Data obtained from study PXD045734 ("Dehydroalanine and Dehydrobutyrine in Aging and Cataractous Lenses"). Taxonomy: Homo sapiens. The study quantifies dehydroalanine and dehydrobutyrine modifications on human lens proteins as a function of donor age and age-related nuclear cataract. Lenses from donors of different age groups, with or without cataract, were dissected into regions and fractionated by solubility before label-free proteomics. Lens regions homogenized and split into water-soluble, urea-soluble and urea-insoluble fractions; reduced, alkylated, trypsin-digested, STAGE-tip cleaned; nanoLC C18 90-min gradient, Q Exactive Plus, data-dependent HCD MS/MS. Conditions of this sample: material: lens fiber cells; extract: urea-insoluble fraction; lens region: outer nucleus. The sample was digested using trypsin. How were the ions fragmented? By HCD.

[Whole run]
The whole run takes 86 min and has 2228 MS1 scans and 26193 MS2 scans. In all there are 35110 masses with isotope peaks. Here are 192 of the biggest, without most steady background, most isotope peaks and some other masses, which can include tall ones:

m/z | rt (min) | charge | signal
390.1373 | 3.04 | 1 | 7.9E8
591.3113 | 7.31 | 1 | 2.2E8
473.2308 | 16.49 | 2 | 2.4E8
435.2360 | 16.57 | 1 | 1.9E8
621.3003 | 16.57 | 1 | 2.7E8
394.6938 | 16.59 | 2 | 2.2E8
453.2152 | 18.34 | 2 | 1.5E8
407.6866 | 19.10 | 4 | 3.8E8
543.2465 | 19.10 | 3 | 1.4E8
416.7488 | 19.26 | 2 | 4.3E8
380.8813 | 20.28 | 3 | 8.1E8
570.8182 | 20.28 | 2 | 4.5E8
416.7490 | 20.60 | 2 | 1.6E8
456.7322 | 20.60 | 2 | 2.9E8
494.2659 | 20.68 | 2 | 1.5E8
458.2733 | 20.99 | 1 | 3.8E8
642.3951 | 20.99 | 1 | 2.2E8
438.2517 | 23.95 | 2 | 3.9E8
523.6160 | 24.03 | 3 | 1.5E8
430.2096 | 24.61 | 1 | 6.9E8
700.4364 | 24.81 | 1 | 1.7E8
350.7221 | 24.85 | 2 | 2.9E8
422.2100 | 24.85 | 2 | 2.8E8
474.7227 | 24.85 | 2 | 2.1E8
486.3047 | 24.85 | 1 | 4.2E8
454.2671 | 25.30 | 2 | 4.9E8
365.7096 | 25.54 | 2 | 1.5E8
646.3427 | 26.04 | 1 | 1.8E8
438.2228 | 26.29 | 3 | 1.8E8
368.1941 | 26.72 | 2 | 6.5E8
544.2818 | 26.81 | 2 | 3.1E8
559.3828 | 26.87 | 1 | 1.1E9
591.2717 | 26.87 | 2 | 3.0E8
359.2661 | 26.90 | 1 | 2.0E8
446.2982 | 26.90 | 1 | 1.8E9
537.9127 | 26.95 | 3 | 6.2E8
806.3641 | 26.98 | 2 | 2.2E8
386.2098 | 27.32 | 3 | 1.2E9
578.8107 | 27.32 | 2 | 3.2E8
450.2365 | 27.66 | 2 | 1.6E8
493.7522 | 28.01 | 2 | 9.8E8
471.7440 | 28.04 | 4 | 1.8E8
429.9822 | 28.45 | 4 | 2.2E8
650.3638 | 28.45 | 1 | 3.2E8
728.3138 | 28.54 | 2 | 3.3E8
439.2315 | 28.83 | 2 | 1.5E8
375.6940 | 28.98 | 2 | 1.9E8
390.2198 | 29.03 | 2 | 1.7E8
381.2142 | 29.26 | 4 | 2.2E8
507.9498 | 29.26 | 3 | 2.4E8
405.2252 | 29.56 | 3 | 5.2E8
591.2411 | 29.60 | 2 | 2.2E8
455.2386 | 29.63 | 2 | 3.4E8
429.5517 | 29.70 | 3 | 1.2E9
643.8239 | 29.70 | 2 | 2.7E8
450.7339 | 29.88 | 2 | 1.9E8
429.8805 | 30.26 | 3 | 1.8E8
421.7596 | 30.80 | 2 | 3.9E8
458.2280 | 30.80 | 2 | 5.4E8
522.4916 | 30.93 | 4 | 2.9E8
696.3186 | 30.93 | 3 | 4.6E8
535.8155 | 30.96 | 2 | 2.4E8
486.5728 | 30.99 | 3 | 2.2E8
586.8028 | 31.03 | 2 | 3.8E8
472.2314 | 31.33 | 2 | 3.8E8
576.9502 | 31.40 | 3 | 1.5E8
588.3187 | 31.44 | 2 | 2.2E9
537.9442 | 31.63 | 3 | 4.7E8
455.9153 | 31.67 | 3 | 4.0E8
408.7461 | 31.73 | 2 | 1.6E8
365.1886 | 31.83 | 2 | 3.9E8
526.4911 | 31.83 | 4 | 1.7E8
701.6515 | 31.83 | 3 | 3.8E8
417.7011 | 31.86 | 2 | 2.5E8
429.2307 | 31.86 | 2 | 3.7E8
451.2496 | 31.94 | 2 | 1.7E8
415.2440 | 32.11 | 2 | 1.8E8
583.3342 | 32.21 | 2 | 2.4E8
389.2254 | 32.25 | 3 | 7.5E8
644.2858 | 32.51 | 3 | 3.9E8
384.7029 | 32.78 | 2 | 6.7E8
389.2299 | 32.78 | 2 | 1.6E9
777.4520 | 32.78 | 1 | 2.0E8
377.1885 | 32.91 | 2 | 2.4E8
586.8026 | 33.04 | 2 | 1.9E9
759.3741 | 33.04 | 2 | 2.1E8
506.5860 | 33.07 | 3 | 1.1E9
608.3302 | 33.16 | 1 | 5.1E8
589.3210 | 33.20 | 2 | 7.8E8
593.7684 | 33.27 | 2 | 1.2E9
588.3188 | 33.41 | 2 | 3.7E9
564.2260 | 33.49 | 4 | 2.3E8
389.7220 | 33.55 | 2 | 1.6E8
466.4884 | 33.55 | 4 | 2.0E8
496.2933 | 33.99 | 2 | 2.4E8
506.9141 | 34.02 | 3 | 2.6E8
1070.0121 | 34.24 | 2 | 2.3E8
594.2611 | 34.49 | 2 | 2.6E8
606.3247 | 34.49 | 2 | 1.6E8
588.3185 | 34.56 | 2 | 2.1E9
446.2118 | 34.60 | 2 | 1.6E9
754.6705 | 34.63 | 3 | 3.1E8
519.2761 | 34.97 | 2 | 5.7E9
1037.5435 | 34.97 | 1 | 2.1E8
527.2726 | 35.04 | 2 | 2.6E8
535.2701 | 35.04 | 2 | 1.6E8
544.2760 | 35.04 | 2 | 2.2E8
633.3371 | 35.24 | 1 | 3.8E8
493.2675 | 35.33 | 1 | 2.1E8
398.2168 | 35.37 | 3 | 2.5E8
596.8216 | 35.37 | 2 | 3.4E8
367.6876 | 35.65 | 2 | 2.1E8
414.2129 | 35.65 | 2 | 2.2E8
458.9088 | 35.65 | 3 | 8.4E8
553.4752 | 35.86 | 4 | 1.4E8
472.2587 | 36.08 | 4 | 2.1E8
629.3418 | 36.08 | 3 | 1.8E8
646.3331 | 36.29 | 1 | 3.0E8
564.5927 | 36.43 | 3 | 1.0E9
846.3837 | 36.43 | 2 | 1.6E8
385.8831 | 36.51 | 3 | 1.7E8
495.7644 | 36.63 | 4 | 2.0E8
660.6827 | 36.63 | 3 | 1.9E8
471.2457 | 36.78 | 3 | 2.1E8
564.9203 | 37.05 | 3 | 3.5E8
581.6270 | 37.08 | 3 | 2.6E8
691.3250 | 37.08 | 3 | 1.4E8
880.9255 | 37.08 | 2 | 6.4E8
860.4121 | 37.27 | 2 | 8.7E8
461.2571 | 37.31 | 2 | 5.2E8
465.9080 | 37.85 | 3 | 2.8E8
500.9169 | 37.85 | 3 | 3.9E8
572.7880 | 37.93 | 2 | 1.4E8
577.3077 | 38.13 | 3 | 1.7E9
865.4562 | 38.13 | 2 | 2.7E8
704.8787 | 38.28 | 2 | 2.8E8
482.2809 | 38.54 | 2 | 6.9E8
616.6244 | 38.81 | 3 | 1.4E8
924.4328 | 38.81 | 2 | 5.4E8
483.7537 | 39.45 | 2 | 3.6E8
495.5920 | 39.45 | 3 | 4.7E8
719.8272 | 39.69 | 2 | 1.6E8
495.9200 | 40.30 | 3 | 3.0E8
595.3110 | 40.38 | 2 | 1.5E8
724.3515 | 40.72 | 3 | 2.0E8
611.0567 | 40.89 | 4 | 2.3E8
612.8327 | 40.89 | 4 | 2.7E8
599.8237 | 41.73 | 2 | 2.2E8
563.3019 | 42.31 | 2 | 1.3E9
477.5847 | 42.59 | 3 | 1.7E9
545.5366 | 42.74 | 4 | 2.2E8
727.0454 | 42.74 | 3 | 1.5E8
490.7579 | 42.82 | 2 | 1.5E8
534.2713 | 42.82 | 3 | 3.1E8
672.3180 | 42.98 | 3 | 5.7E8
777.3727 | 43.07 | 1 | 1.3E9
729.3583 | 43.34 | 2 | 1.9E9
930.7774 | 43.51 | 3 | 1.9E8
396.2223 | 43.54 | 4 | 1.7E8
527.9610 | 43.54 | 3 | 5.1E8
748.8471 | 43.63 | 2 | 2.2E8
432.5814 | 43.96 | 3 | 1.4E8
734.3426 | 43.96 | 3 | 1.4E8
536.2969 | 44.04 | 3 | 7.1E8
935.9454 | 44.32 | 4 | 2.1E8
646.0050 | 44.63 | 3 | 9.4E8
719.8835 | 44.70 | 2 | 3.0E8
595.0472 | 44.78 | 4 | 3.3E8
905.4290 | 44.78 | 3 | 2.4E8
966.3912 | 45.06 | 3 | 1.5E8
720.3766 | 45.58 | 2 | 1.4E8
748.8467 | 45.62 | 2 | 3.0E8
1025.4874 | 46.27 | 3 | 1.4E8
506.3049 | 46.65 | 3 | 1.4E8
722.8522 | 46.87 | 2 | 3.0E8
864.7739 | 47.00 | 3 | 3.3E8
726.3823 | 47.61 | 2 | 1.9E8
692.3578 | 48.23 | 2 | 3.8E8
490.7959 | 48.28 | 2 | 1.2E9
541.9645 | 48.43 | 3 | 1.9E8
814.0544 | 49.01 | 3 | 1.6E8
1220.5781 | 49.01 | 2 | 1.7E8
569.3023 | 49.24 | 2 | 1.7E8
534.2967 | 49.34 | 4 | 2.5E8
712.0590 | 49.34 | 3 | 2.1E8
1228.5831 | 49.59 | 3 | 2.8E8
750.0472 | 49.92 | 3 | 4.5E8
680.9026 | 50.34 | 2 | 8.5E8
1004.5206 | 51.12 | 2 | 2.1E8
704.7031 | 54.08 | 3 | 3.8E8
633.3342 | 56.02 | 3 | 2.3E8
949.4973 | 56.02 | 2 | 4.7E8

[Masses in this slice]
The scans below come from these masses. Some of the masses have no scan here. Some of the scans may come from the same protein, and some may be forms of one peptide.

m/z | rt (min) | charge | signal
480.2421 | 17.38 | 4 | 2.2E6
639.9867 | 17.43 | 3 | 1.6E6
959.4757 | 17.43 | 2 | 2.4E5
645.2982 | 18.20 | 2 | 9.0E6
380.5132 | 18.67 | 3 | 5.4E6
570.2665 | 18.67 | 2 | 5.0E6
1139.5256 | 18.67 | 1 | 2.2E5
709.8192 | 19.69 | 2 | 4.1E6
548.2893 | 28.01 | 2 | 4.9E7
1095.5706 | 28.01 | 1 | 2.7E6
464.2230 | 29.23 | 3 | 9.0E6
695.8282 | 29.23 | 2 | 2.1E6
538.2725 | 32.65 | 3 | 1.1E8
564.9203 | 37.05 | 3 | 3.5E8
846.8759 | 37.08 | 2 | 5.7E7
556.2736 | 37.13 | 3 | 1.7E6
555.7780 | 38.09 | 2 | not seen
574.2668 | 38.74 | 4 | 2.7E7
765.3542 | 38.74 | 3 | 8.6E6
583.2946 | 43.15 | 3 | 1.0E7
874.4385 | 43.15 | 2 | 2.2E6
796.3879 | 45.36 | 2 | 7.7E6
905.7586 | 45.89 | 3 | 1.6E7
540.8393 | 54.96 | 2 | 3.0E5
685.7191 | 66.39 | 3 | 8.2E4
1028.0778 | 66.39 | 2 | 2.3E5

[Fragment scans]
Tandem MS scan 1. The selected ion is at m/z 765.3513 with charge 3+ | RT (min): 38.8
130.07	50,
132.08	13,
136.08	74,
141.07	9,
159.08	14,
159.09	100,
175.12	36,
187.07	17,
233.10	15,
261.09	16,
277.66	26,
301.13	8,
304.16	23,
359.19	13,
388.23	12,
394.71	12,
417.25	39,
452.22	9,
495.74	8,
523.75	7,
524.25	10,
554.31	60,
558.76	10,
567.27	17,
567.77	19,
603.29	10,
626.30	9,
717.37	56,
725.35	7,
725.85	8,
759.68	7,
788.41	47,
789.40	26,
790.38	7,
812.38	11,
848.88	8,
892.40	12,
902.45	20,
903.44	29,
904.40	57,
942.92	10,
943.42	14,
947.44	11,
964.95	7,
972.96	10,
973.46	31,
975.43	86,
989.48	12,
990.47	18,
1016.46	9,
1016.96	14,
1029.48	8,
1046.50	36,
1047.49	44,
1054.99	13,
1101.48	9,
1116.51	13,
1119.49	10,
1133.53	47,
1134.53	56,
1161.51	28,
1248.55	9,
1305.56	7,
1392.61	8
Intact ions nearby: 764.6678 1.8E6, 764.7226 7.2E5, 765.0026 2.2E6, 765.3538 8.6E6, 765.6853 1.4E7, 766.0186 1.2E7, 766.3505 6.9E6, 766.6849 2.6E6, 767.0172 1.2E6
Proposed peptide: GEYPRWDAWSGSNAYHIER
Confidence: 99%
Fragment annotation: 175.12 y1 | 304.16 y2 | 417.25 y3 | 554.31 y4 | 277.66 y4^2 | 717.37 y5 | 359.19 y5^2 | 788.41 y6 | 394.71 y6^2 | 902.45 y7 | 989.48 y8 | 1046.50 y9 | 523.75 y9^2 | 1133.53 y10 | 567.27 y10^2 | 972.96 y16^2 | 187.07 b2 | 603.29 b5 | 904.40 b7 | 975.43 b8 | 1161.51 b9 | 1248.55 b10 | 1305.56 b11 | 1392.61 b12 | 1029.48 y9-NH3 | 1116.51 y10-NH3 | 558.76 y10-NH3^2 | 159.08 a2 | 947.44 a8 | 759.68 precursor-NH3^3 | 301.13 internal-YH | 626.30 internal-PRWDA | 812.38 internal-PRWDAW | 136.08 imm. Y | 159.09 imm. W | 567.77 y10^2 iso1 | 1134.53 y10 iso1

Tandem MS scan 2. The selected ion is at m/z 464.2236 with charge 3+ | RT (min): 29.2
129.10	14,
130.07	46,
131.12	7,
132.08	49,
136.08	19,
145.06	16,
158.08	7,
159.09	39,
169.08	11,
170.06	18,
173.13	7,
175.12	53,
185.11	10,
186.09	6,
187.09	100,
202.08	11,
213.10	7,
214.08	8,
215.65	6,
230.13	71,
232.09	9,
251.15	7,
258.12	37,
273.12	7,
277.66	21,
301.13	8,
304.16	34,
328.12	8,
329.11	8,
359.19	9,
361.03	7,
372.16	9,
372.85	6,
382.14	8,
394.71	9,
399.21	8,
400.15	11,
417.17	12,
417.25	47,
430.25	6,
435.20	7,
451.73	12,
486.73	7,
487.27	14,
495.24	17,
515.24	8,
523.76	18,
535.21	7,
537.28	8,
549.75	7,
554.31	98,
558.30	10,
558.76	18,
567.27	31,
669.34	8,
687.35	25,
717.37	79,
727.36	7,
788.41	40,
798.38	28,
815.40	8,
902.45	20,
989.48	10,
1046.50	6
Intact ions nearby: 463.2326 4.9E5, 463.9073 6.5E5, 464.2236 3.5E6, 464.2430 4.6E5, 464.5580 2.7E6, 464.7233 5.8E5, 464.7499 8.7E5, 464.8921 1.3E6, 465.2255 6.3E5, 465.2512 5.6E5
Compared with scan 1, the neutral mass is about 903.38 Da lighter. The peaks in common include scan 1's y5^2, y6, y6^2, y7, y8, y9, y9^2 and y10^2. Moved by the same mass: that scan's b9 to 258.12 (b2 here).
Proposed peptide: AWSGSNAYHIER
Confidence: 99%
Fragment annotation: 175.12 y1 | 304.16 y2 | 417.25 y3 | 554.31 y4 | 277.66 y4^2 | 717.37 y5 | 359.19 y5^2 | 788.41 y6 | 394.71 y6^2 | 902.45 y7 | 451.73 y7^2 | 989.48 y8 | 495.24 y8^2 | 1046.50 y9 | 523.76 y9^2 | 567.27 y10^2 | 258.12 b2 | 537.28 y4-NH3 | 486.73 y8-NH3^2 | 515.24 y9-NH3^2 | 558.76 y10-NH3^2 | 230.13 a2 | 145.06 internal-SG | 186.09 internal-NA | 202.08 internal-SN | 214.08 internal-SGS-H2O | 232.09 internal-SGS | 251.15 internal-HI | 301.13 internal-YH | 136.08 imm. Y | 159.09 imm. W

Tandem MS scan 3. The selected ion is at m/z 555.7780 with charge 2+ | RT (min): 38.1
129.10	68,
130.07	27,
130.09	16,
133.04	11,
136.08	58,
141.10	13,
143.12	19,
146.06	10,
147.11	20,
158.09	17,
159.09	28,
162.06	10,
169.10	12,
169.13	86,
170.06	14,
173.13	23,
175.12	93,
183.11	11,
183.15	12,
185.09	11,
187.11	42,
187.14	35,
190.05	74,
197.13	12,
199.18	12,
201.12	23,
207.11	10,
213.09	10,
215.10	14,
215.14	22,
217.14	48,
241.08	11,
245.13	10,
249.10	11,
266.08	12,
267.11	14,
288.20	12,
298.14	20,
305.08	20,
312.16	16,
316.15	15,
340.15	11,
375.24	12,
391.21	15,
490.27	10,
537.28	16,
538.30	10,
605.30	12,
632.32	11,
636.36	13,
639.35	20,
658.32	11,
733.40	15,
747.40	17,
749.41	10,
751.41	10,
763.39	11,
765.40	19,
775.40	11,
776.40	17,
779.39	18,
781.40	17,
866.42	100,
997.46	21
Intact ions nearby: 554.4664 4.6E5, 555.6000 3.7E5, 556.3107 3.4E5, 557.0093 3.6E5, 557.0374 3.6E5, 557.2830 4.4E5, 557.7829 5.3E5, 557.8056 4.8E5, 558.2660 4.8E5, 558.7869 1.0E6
Proposed peptide: LMSFRPIC[Carbamidomethyl]S
Confidence: 99%
Fragment annotation: 266.08 y2 | 632.32 y5 | 779.39 y6 | 866.42 y7 | 997.46 y8 | 245.13 b2 | 217.14 a2 | 133.04 imm. C(cam)

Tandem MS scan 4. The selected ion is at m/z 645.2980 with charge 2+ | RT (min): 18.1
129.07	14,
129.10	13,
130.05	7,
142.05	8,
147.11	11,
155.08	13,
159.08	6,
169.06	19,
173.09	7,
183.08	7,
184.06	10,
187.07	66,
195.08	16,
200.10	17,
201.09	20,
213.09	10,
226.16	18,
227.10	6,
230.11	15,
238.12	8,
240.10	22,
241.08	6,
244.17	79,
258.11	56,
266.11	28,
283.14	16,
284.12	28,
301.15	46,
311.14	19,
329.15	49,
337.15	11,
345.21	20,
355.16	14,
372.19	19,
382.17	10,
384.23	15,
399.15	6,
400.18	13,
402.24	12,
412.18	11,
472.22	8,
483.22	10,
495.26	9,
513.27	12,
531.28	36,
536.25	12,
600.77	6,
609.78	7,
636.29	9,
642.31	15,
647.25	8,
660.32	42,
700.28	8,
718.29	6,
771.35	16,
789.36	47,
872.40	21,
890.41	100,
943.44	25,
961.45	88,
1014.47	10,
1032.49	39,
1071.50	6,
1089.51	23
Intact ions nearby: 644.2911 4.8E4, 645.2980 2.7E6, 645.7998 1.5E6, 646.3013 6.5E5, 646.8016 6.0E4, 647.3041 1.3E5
Proposed peptide: AEGAATEEEGTPK
Confidence: 99%
Fragment annotation: 147.11 y1 | 244.17 y2 | 345.21 y3 | 402.24 y4 | 531.28 y5 | 660.32 y6 | 789.36 y7 | 890.41 y8 | 961.45 y9 | 1032.49 y10 | 1089.51 y11 | 609.78 y12^2 | 201.09 b2 | 258.11 b3 | 329.15 b4 | 400.18 b5 | 129.10 y1-H2O | 226.16 y2-H2O | 384.23 y4-H2O | 513.27 y5-H2O | 642.31 y6-H2O | 771.35 y7-H2O | 872.40 y8-H2O | 943.44 y9-H2O | 472.22 y9-H2O^2 | 1014.47 y10-H2O | 1071.50 y11-H2O | 536.25 y11-H2O^2 | 600.77 y12-H2O^2 | 183.08 b2-H2O | 240.10 b3-H2O | 311.14 b4-H2O | 382.17 b5-H2O | 483.22 b6-H2O | 173.09 a2 | 230.11 a3 | 301.15 a4 | 372.19 a5 | 636.29 precursor-H2O^2 | 129.07 internal-GA | 159.08 internal-GT | 169.06 internal-EG-H2O | 187.07 internal-EG | 200.10 internal-GAA

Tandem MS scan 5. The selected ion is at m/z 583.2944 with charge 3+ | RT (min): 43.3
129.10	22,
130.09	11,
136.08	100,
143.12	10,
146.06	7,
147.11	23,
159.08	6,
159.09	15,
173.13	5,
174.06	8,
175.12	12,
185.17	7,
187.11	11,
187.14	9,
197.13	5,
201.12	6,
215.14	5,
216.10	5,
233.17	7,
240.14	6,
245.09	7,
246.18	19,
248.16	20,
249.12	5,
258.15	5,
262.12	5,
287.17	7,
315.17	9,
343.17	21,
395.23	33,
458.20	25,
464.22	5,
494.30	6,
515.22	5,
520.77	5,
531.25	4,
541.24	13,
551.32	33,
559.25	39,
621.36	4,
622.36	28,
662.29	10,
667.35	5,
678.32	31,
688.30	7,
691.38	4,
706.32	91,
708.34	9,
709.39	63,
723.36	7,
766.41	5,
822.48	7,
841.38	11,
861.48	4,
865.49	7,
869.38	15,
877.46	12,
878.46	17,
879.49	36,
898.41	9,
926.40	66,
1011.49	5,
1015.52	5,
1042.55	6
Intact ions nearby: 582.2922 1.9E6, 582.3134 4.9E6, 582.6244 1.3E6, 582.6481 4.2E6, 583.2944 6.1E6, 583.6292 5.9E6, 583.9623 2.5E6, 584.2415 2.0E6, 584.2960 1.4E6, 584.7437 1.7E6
Proposed peptide: RAN[Deamidated]N[Deamidated]TFYGLSAGVFTK
Confidence: 98%
Fragment annotation: 147.11 y1 | 248.16 y2 | 395.23 y3 | 494.30 y4 | 551.32 y5 | 622.36 y6 | 709.39 y7 | 822.48 y8 | 879.49 y9 | 1042.55 y10 | 343.17 b3 | 458.20 b4 | 559.25 b5 | 706.32 b6 | 869.38 b7 | 926.40 b8 | 129.10 y1-H2O | 130.09 y1-NH3 | 691.38 y7-H2O | 861.48 y9-H2O | 541.24 b5-H2O | 688.30 b6-H2O | 531.25 a5 | 678.32 a6 | 841.38 a7 | 898.41 a8 | 159.08 internal-SA | 173.13 internal-LS-CO | 201.12 internal-LS | 216.10 internal-SAG | 240.14 internal-GLS-H2O | 249.12 internal-TF | 258.15 internal-GLS | 315.17 internal-SAGV | 136.08 imm. Y

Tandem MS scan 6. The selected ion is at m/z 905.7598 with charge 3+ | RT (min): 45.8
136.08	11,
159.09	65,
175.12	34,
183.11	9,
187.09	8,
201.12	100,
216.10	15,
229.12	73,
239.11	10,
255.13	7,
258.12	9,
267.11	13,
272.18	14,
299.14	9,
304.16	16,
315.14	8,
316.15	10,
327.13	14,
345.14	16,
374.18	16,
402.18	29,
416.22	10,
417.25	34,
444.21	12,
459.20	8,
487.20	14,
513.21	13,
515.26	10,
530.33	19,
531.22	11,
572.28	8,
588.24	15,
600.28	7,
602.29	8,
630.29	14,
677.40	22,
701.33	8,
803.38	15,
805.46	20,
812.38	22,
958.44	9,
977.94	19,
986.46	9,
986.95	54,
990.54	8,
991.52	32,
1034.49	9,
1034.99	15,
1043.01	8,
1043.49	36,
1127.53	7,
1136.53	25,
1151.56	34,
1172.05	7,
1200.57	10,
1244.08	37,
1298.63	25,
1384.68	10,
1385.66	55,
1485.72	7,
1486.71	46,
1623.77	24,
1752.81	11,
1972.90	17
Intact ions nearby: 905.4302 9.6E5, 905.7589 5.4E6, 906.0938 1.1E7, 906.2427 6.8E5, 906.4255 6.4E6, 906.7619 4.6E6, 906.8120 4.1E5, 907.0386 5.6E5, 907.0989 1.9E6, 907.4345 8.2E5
Proposed peptide: VESGAWIGYEHTSFC[Carbamidomethyl]GQ[Deamidated]QFILER
Confidence: 95%
Fragment annotation: 175.12 y1 | 304.16 y2 | 417.25 y3 | 530.33 y4 | 677.40 y5 | 805.46 y6 | 991.52 y8 | 1151.56 y9 | 1298.63 y10 | 1385.66 y11 | 1486.71 y12 | 1623.77 y13 | 812.38 y13^2 | 1752.81 y14 | 958.44 y15^2 | 1972.90 y16 | 986.95 y16^2 | 1043.49 y17^2 | 1136.53 y18^2 | 1172.05 y19^2 | 1200.57 y20^2 | 1244.08 y21^2 | 229.12 b2 | 316.15 b3 | 444.21 b5 | 630.29 b6 | 803.38 y13-H2O^2 | 977.94 y16-H2O^2 | 1034.49 y17-H2O^2 | 1034.99 y17-NH3^2 | 1127.53 y18-H2O^2 | 201.12 a2 | 416.22 a5 | 602.29 a6 | 216.10 internal-SGA | 239.11 internal-HT | 258.12 internal-AW | 267.11 internal-EH | 345.14 internal-ESGA | 402.18 internal-SGAW | 487.20 internal-GYEH | 531.22 internal-YEHT | 136.08 imm. Y | 159.09 imm. W

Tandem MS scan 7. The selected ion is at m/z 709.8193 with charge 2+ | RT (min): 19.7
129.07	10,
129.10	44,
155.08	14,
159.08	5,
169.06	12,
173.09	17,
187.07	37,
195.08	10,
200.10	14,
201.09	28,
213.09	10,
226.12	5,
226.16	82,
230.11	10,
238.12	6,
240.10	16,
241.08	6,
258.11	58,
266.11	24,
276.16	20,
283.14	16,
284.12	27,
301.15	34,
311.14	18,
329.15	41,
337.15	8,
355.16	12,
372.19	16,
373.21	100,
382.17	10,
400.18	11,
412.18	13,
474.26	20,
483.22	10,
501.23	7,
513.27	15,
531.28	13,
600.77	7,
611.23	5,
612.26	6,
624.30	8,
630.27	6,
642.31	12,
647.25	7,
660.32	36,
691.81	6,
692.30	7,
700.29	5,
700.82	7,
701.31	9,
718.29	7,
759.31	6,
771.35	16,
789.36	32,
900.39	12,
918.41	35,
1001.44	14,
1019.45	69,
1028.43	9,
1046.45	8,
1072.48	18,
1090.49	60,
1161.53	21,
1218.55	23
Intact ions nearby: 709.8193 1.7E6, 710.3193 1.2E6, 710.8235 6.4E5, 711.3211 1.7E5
Relative to scan 4, the neutral mass is about 129.04 Da heavier. Recurring here: scan 4's b2, b3, b4 and b5. Moved by the same mass: that scan's y1 to 276.16 (y2 here), y2 to 373.21 (y3 here), y3 to 474.26 (y4 here), y4 to 531.28 (y5 here), y5 to 660.32 (y6 here).
Proposed peptide: AEGAATEEEGTPKE
Confidence: 99%
Fragment annotation: 276.16 y2 | 373.21 y3 | 474.26 y4 | 531.28 y5 | 660.32 y6 | 789.36 y7 | 918.41 y8 | 1019.45 y9 | 1090.49 y10 | 1161.53 y11 | 1218.55 y12 | 201.09 b2 | 258.11 b3 | 329.15 b4 | 400.18 b5 | 501.23 b6 | 630.27 b7 | 759.31 b8 | 513.27 y5-H2O | 642.31 y6-H2O | 771.35 y7-H2O | 900.39 y8-H2O | 1001.44 y9-H2O | 1072.48 y10-H2O | 600.77 y12-H2O^2 | 240.10 b3-H2O | 311.14 b4-H2O | 382.17 b5-H2O | 483.22 b6-H2O | 612.26 b7-H2O | 173.09 a2 | 230.11 a3 | 301.15 a4 | 372.19 a5 | 700.82 precursor-H2O^2 | 129.07 internal-GA | 159.08 internal-GT | 169.06 internal-EG-H2O | 187.07 internal-EG | 200.10 internal-GAA | 226.16 internal-PK | 701.31 precursor-H2O^2 iso1

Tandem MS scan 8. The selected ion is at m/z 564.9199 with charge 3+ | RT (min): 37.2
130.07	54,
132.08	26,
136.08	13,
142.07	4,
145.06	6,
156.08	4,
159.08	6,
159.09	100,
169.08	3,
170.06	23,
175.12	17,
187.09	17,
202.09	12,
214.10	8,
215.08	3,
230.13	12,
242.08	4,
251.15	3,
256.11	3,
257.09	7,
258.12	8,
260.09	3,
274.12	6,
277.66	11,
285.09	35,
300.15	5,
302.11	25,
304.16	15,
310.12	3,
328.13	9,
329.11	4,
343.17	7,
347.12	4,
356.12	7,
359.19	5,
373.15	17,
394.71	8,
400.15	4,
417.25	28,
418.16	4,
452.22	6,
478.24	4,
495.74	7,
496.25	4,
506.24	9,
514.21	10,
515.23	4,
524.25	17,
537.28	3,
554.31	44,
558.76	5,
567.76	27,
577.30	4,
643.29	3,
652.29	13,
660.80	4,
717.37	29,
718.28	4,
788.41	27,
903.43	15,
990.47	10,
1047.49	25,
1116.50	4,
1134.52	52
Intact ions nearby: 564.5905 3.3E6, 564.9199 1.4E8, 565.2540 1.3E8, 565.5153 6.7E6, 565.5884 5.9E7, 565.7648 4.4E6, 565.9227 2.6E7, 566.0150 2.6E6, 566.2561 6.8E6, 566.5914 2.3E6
Relative to scan 2, the neutral mass is about 302.09 Da heavier. Shared peaks include scan 2's y2, y3, y4, y4^2, y5, y5^2, y6 and y6^2.
Proposed peptide: WDAWSGSN[Deamidated]AYHIER
Confidence: 99%
Fragment annotation: 175.12 y1 | 304.16 y2 | 417.25 y3 | 554.31 y4 | 277.66 y4^2 | 717.37 y5 | 359.19 y5^2 | 788.41 y6 | 394.71 y6^2 | 903.43 y7 | 452.22 y7^2 | 990.47 y8 | 495.74 y8^2 | 1047.49 y9 | 524.25 y9^2 | 1134.52 y10 | 567.76 y10^2 | 660.80 y11^2 | 302.11 b2 | 373.15 b3 | 537.28 y4-NH3 | 1116.50 y10-H2O | 558.76 y10-H2O^2 | 652.29 y11-NH3^2 | 274.12 a2 | 145.06 internal-SG | 230.13 internal-AW-CO | 242.08 internal-GSN[Deamidated]-H2O | 251.15 internal-HI | 258.12 internal-AW | 260.09 internal-GSN[Deamidated] | 347.12 internal-SGSN[Deamidated] | 136.08 imm. Y | 159.09 imm. W

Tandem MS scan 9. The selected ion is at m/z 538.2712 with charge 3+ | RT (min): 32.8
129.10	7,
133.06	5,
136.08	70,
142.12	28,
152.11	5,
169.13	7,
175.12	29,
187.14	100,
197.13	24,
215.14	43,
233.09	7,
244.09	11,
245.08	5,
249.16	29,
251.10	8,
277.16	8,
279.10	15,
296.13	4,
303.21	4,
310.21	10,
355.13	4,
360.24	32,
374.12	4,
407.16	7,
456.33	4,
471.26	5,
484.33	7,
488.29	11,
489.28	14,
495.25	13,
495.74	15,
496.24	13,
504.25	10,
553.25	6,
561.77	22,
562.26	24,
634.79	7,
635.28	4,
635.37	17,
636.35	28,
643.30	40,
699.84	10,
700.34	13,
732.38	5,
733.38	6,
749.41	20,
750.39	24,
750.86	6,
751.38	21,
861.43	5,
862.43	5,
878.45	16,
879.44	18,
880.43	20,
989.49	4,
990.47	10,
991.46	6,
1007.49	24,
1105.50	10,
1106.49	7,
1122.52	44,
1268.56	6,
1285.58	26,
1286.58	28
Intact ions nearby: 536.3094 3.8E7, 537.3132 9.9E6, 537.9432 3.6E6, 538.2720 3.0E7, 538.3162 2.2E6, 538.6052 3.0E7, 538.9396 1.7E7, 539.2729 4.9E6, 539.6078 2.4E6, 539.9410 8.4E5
Proposed peptide: ITIYDQ[Deamidated]ENFQGKR
Confidence: 50%
Other possibilities: ITIYDQEN[Deamidated]FQGKR, 25%; ITIYDQENFQ[Deamidated]GKR, 25%
Localization is not certain.
Fragment annotation for the first candidate: 175.12 y1 | 303.21 y2 | 360.24 y3 | 488.29 y4 | 635.37 y5 | 749.41 y6 | 878.45 y7 | 1007.49 y8 | 504.25 y8^2 | 1122.52 y9 | 561.77 y9^2 | 1285.58 y10 | 643.30 y10^2 | 699.84 y11^2 | 215.14 b2 | 471.26 y4-NH3 | 732.38 y6-NH3 | 861.43 y7-NH3 | 989.49 y8-H2O | 990.47 y8-NH3 | 495.25 y8-H2O^2 | 495.74 y8-NH3^2 | 1105.50 y9-NH3 | 553.25 y9-NH3^2 | 1268.56 y10-NH3 | 634.79 y10-NH3^2 | 197.13 b2-H2O | 310.21 b3-H2O | 187.14 a2 | 244.09 internal-EN | 245.08 internal-DQ[Deamidated] | 249.16 internal-IY-CO | 251.10 internal-YD-CO | 277.16 internal-IY | 279.10 internal-YD | 374.12 internal-DQ[Deamidated]E | 136.08 imm. Y | 562.26 y9^2 iso1 | 700.34 y11^2 iso1 | 1286.58 y10 iso1

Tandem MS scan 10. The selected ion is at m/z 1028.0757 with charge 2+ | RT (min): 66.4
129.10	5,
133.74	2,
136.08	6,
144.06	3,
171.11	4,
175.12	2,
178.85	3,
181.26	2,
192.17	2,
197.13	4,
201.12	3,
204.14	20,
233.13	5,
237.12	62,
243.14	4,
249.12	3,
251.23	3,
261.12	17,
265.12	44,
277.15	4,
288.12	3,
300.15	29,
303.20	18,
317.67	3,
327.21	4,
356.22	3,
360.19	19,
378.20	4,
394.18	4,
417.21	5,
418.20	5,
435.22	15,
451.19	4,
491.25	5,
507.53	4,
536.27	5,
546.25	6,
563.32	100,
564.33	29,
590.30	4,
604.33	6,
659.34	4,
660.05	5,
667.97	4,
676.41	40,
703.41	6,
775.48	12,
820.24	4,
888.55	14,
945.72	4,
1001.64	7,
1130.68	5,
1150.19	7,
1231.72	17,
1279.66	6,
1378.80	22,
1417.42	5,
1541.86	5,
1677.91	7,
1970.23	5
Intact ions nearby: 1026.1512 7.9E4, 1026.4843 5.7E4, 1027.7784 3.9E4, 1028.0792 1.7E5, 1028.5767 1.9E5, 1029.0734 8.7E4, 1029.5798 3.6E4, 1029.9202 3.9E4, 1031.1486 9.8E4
Proposed peptide: TYIGEIFTQ[Deamidated]ILVLPYVGK
Confidence: 99%
Fragment annotation: 204.14 y2 | 303.20 y3 | 563.32 y5 | 676.41 y6 | 775.48 y7 | 888.55 y8 | 1001.64 y9 | 1130.68 y10 | 1231.72 y11 | 1378.80 y12 | 1677.91 y15 | 265.12 b2 | 378.20 b3 | 435.22 b4 | 129.10 y1-H2O | 360.19 b3-H2O | 417.21 b4-H2O | 546.25 b5-H2O | 659.34 b6-H2O | 237.12 a2 | 171.11 internal-IG | 233.13 internal-PY-CO | 243.14 internal-EI | 249.12 internal-FT | 261.12 internal-PY | 277.15 internal-YI | 300.15 internal-IGE | 491.25 internal-EIFT | 136.08 imm. Y

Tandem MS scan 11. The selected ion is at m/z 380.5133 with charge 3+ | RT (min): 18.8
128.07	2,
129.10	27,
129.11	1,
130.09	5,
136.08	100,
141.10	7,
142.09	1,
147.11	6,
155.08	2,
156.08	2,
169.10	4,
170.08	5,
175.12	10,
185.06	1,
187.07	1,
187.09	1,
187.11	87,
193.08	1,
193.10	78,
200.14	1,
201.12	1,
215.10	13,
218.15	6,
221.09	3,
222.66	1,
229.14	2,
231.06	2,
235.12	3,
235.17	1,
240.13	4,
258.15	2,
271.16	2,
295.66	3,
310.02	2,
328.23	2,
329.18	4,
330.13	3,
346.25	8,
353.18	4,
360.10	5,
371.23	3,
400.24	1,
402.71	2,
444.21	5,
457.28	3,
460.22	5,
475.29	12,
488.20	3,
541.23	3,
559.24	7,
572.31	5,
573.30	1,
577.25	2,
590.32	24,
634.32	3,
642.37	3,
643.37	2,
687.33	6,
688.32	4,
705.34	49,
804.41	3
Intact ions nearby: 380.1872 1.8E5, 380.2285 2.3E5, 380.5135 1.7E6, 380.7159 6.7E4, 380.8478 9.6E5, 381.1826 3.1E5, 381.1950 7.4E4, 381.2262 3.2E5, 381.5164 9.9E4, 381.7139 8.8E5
Proposed peptide: GYN[Deamidated]VN[Deamidated]DEKAK
Confidence: 99%
Fragment annotation: 147.11 y1 | 218.15 y2 | 346.25 y3 | 475.29 y4 | 590.32 y5 | 295.66 y5^2 | 705.34 y6 | 353.18 y6^2 | 804.41 y7 | 402.71 y7^2 | 460.22 y8^2 | 221.09 b2 | 129.10 y1-H2O | 130.09 y1-NH3 | 200.14 y2-H2O | 201.12 y2-NH3 | 328.23 y3-H2O | 457.28 y4-H2O | 229.14 y4-H2O^2 | 572.31 y5-H2O | 687.33 y6-H2O | 688.32 y6-NH3 | 193.10 a2 | 187.11 internal-N[Deamidated]V-CO | 215.10 internal-N[Deamidated]V | 231.06 internal-N[Deamidated]D | 240.13 internal-EK-H2O | 258.15 internal-EK | 329.18 internal-EKA | 330.13 internal-N[Deamidated]VN[Deamidated] | 360.10 internal-N[Deamidated]DE | 444.21 internal-DEKA | 488.20 internal-N[Deamidated]DEK | 136.08 imm. Y

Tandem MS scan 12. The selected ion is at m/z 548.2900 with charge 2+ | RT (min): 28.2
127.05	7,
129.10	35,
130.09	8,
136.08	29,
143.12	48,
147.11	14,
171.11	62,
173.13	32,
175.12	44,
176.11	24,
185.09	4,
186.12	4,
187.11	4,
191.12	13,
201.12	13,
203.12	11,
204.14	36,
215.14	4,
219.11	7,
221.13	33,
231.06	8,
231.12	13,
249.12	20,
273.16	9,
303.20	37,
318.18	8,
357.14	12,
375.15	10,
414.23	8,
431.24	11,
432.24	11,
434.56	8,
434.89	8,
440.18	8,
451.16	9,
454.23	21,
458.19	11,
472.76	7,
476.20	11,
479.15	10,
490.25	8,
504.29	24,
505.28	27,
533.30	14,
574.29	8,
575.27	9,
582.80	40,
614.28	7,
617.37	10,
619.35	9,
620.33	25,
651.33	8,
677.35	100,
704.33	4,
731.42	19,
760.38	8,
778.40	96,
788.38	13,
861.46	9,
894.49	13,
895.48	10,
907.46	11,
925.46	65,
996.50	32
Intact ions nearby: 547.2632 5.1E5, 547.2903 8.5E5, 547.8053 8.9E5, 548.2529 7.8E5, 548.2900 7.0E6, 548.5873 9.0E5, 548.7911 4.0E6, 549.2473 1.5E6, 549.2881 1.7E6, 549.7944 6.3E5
Proposed peptide: VAFTGSTEVGK
Confidence: 99%
Fragment annotation: 147.11 y1 | 204.14 y2 | 303.20 y3 | 432.24 y4 | 533.30 y5 | 620.33 y6 | 677.35 y7 | 778.40 y8 | 925.46 y9 | 996.50 y10 | 171.11 b2 | 318.18 b3 | 129.10 y1-H2O | 130.09 y1-NH3 | 186.12 y2-H2O | 187.11 y2-NH3 | 414.23 y4-H2O | 760.38 y8-H2O | 907.46 y9-H2O | 454.23 y9-H2O^2 | 143.12 a2 | 191.12 internal-AF-CO | 219.11 internal-AF | 221.13 internal-FT-CO | 249.12 internal-FT | 375.15 internal-GSTE

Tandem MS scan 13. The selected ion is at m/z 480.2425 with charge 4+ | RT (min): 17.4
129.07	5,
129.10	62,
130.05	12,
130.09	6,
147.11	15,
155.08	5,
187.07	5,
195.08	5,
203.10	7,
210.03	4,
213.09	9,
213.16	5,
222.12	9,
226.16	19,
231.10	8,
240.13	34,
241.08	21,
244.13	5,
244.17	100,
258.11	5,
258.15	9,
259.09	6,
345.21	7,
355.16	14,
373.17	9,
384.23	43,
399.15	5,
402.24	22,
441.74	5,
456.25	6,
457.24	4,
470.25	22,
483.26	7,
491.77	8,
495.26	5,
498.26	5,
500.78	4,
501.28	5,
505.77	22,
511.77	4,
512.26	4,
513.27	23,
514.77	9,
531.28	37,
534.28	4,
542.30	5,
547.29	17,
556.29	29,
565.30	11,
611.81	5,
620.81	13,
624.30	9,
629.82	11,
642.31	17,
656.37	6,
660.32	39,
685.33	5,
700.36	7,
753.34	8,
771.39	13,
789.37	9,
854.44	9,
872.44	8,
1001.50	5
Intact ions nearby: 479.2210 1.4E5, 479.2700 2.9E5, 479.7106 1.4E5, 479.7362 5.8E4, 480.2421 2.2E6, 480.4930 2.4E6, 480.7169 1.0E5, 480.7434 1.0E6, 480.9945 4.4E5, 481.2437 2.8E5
Compared with scan 4, this peptide measures about 628.36 Da heavier. The peaks in common include scan 4's y1, y2, y3, y4, y5, y6 and y7.
Proposed peptide: EKDKKAEGAATEEEGTPK
Confidence: 99%
Fragment annotation: 147.11 y1 | 244.17 y2 | 345.21 y3 | 402.24 y4 | 531.28 y5 | 660.32 y6 | 789.37 y7 | 258.15 b2 | 373.17 b3 | 514.77 b10^2 | 565.30 b11^2 | 629.82 b12^2 | 129.10 y1-H2O | 130.09 y1-NH3 | 226.16 y2-H2O | 384.23 y4-H2O | 513.27 y5-H2O | 642.31 y6-H2O | 240.13 b2-H2O | 355.16 b3-H2O | 483.26 b4-H2O | 470.25 b9-H2O^2 | 505.77 b10-H2O^2 | 556.29 b11-H2O^2 | 620.81 b12-H2O^2 | 685.33 b13-H2O^2 | 129.07 internal-GA | 187.07 internal-EG | 203.10 internal-TE-CO | 213.09 internal-TE-H2O | 231.10 internal-TE | 241.08 internal-EE-H2O | 244.13 internal-KD | 258.11 internal-AEG | 259.09 internal-EE

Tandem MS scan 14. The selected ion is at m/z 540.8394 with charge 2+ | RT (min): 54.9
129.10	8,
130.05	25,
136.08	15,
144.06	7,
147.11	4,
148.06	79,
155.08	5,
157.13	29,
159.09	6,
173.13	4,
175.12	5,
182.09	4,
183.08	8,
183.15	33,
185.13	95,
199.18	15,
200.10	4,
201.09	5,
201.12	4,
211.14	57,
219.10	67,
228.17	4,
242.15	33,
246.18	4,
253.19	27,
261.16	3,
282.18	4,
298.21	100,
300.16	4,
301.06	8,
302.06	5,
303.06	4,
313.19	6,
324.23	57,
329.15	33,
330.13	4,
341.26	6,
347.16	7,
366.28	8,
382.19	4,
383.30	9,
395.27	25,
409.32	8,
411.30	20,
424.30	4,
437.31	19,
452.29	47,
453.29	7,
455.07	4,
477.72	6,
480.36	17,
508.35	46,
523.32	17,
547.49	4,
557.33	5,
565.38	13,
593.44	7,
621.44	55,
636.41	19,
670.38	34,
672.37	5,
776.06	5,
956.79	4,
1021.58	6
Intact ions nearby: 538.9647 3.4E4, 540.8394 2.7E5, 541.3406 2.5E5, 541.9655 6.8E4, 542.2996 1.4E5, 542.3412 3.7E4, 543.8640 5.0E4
Proposed peptide: IALLPLLQAE
Confidence: 99%
Fragment annotation: 148.06 y1 | 219.10 y2 | 347.16 y3 | 670.38 y6 | 185.13 b2 | 298.21 b3 | 411.30 b4 | 508.35 b5 | 621.44 b6 | 130.05 y1-H2O | 201.09 y2-H2O | 329.15 y3-H2O | 330.13 y3-NH3 | 157.13 a2 | 383.30 a4 | 480.36 a5 | 593.44 a6 | 183.15 internal-LP-CO | 200.10 internal-QA | 211.14 internal-LP | 242.15 internal-LQ | 313.19 internal-LQA | 324.23 internal-LLP | 395.27 internal-ALLP | 437.31 internal-LLPL | 452.29 internal-PLLQ | 523.32 internal-PLLQA

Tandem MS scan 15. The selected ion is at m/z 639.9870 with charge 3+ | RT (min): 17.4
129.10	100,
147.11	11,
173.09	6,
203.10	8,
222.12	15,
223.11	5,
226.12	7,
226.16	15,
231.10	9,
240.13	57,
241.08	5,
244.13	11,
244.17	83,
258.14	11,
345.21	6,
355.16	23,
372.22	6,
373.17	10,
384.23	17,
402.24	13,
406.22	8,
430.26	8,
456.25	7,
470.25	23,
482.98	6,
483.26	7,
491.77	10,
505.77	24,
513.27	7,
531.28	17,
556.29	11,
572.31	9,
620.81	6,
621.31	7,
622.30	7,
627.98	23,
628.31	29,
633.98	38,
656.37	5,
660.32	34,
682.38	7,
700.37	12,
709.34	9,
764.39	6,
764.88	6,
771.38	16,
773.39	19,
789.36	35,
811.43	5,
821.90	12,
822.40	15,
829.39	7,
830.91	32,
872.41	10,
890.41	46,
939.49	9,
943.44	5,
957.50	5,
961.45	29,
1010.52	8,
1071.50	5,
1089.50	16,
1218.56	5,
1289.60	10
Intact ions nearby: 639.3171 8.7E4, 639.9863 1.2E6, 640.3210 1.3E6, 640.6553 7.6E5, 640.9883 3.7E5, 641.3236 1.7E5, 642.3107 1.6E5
The same neutral mass as scan 13, in a different charge state and at about the same time. The peaks in common include scan 13's b3, y1, y2, y3, y4, y5, y6 and y7.
Proposed peptide: EKDKKAEGAATEEEGTPK
Confidence: 99%
Fragment annotation: 147.11 y1 | 244.17 y2 | 345.21 y3 | 402.24 y4 | 531.28 y5 | 660.32 y6 | 789.36 y7 | 890.41 y8 | 961.45 y9 | 1089.50 y11 | 1218.56 y12 | 1289.60 y13 | 709.34 y14^2 | 773.39 y15^2 | 830.91 y16^2 | 258.14 b2 | 373.17 b3 | 957.50 b9 | 129.10 y1-H2O | 226.16 y2-H2O | 384.23 y4-H2O | 513.27 y5-H2O | 943.44 y9-H2O | 1071.50 y11-H2O | 764.39 y15-H2O^2 | 764.88 y15-NH3^2 | 821.90 y16-H2O^2 | 240.13 b2-H2O | 355.16 b3-H2O | 483.26 b4-H2O | 811.43 b7-H2O | 406.22 b7-H2O^2 | 939.49 b9-H2O | 470.25 b9-H2O^2 | 1010.52 b10-H2O | 505.77 b10-H2O^2 | 556.29 b11-H2O^2 | 620.81 b12-H2O^2 | 829.39 b16-NH3^2 | 633.98 precursor-H2O^3 | 173.09 internal-AT | 203.10 internal-TE-CO | 231.10 internal-TE | 244.13 internal-KD | 372.22 internal-KDK | 621.31 b12-H2O^2 iso1 | 822.40 y16-H2O^2 iso1

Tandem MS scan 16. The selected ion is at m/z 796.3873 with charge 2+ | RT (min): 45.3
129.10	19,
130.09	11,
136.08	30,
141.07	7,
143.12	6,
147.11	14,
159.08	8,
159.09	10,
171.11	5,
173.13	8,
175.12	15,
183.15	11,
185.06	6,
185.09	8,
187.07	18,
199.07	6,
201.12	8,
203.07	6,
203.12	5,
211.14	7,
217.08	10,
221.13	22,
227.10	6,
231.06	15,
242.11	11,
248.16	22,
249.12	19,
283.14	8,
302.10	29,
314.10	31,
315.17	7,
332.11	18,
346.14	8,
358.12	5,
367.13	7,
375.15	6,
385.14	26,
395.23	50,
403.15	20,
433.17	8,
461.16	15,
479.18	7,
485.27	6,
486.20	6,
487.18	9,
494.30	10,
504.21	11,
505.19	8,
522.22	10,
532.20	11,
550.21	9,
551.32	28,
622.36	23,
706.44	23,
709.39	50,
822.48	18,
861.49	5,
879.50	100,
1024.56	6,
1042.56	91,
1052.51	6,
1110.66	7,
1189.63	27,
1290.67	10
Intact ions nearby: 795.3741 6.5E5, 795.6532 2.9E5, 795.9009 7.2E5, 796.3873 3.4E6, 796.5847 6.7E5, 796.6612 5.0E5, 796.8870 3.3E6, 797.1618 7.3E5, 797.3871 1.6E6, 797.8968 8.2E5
Compared with scan 5, this peptide measures about 156.10 Da lighter. The peaks in common include that scan's y3, y4, y5, y6, y7, y8, y9 and y10. Moved by the same mass: scan 5's b3 to 187.07 (b2 here), b4 to 302.10 (b3 here), b5 to 403.15 (b4 here), b6 to 550.21 (b5 here).
Proposed peptide: AN[Deamidated]N[Deamidated]TFYGLSAGVFTK
Confidence: 98%
Fragment annotation: 147.11 y1 | 248.16 y2 | 395.23 y3 | 494.30 y4 | 551.32 y5 | 622.36 y6 | 709.39 y7 | 822.48 y8 | 879.50 y9 | 1042.56 y10 | 1189.63 y11 | 1290.67 y12 | 187.07 b2 | 302.10 b3 | 403.15 b4 | 550.21 b5 | 129.10 y1-H2O | 130.09 y1-NH3 | 861.49 y9-H2O | 1024.56 y10-H2O | 385.14 b4-H2O | 532.20 b5-H2O | 159.08 a2 | 375.15 a4 | 522.22 a5 | 143.12 internal-GL-CO | 171.11 internal-GL | 173.13 internal-LS-CO | 199.07 internal-N[Deamidated]T-H2O | 201.12 internal-LS | 203.07 internal-N[Deamidated]N[Deamidated]-CO | 217.08 internal-N[Deamidated]T | 221.13 internal-TF-CO | 231.06 internal-N[Deamidated]N[Deamidated] | 249.12 internal-TF | 314.10 internal-N[Deamidated]N[Deamidated]T-H2O | 315.17 internal-SAGV | 332.11 internal-N[Deamidated]N[Deamidated]T | 479.18 internal-N[Deamidated]N[Deamidated]TF | 136.08 imm. Y

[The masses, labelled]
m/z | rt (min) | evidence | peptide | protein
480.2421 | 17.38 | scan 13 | EKDKKAEGAATEEEGTPK | BASP1
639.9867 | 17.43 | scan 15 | EKDKKAEGAATEEEGTPK | BASP1
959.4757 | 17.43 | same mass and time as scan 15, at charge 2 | EKDKKAEGAATEEEGTPK | BASP1
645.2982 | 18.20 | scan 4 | AEGAATEEEGTPK | BASP1
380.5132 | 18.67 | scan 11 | GYN[Deamidated]VN[Deamidated]DEKAK | BASP1
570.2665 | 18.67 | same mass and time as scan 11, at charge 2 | GYN[Deamidated]VN[Deamidated]DEKAK | BASP1
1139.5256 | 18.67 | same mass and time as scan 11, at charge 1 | GYN[Deamidated]VN[Deamidated]DEKAK | BASP1
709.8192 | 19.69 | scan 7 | AEGAATEEEGTPKE | BASP1
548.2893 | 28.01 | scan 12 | VAFTGSTEVGK | ALDH1A1
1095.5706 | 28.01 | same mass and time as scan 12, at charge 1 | VAFTGSTEVGK | ALDH1A1
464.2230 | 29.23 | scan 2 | AWSGSNAYHIER | CRYBA1
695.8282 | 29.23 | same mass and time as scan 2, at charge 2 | AWSGSNAYHIER | CRYBA1
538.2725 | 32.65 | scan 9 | ITIYDQ[Deamidated]ENFQGKR (site uncertain) | CRYBA1
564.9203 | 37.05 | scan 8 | WDAWSGSN[Deamidated]AYHIER | CRYBA1
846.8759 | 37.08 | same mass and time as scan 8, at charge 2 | WDAWSGSN[Deamidated]AYHIER | CRYBA1
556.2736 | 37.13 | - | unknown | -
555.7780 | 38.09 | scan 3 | LMSFRPIC[Carbamidomethyl]S | CRYBA1
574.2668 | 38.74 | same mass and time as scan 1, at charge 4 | GEYPRWDAWSGSNAYHIER | CRYBA1
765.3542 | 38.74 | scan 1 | GEYPRWDAWSGSNAYHIER | CRYBA1
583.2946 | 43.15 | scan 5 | RAN[Deamidated]N[Deamidated]TFYGLSAGVFTK | ALDH1A1
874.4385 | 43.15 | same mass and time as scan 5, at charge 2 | RAN[Deamidated]N[Deamidated]TFYGLSAGVFTK | ALDH1A1
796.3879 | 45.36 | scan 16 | AN[Deamidated]N[Deamidated]TFYGLSAGVFTK | ALDH1A1
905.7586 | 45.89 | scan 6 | VESGAWIGYEHTSFC[Carbamidomethyl]GQ[Deamidated]QFILER | CRYBA1
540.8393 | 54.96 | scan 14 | IALLPLLQAE | NDUFA13
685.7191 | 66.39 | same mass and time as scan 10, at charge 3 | TYIGEIFTQ[Deamidated]ILVLPYVGK | SERPINB6
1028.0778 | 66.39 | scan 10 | TYIGEIFTQ[Deamidated]ILVLPYVGK | SERPINB6

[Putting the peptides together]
- Scans 1, 2, 3, 6, 8 and 9: 6 peptides of Beta-crystallin A3 (CRYBA1, P05813). These scans cover residues 33-45 and 68-118 of its 215 residues.
- Scans 4, 7, 11, 13 and 15: 4 peptides of Brain acid soluble protein 1 (BASP1, P80723). These scans cover residues 11-39 of its 227 residues.
- Scans 5, 12 and 16: 3 peptides of Aldehyde dehydrogenase 1A1 (ALDH1A1, P00352). These scans cover residues 242-252 and 420-435 of its 501 residues.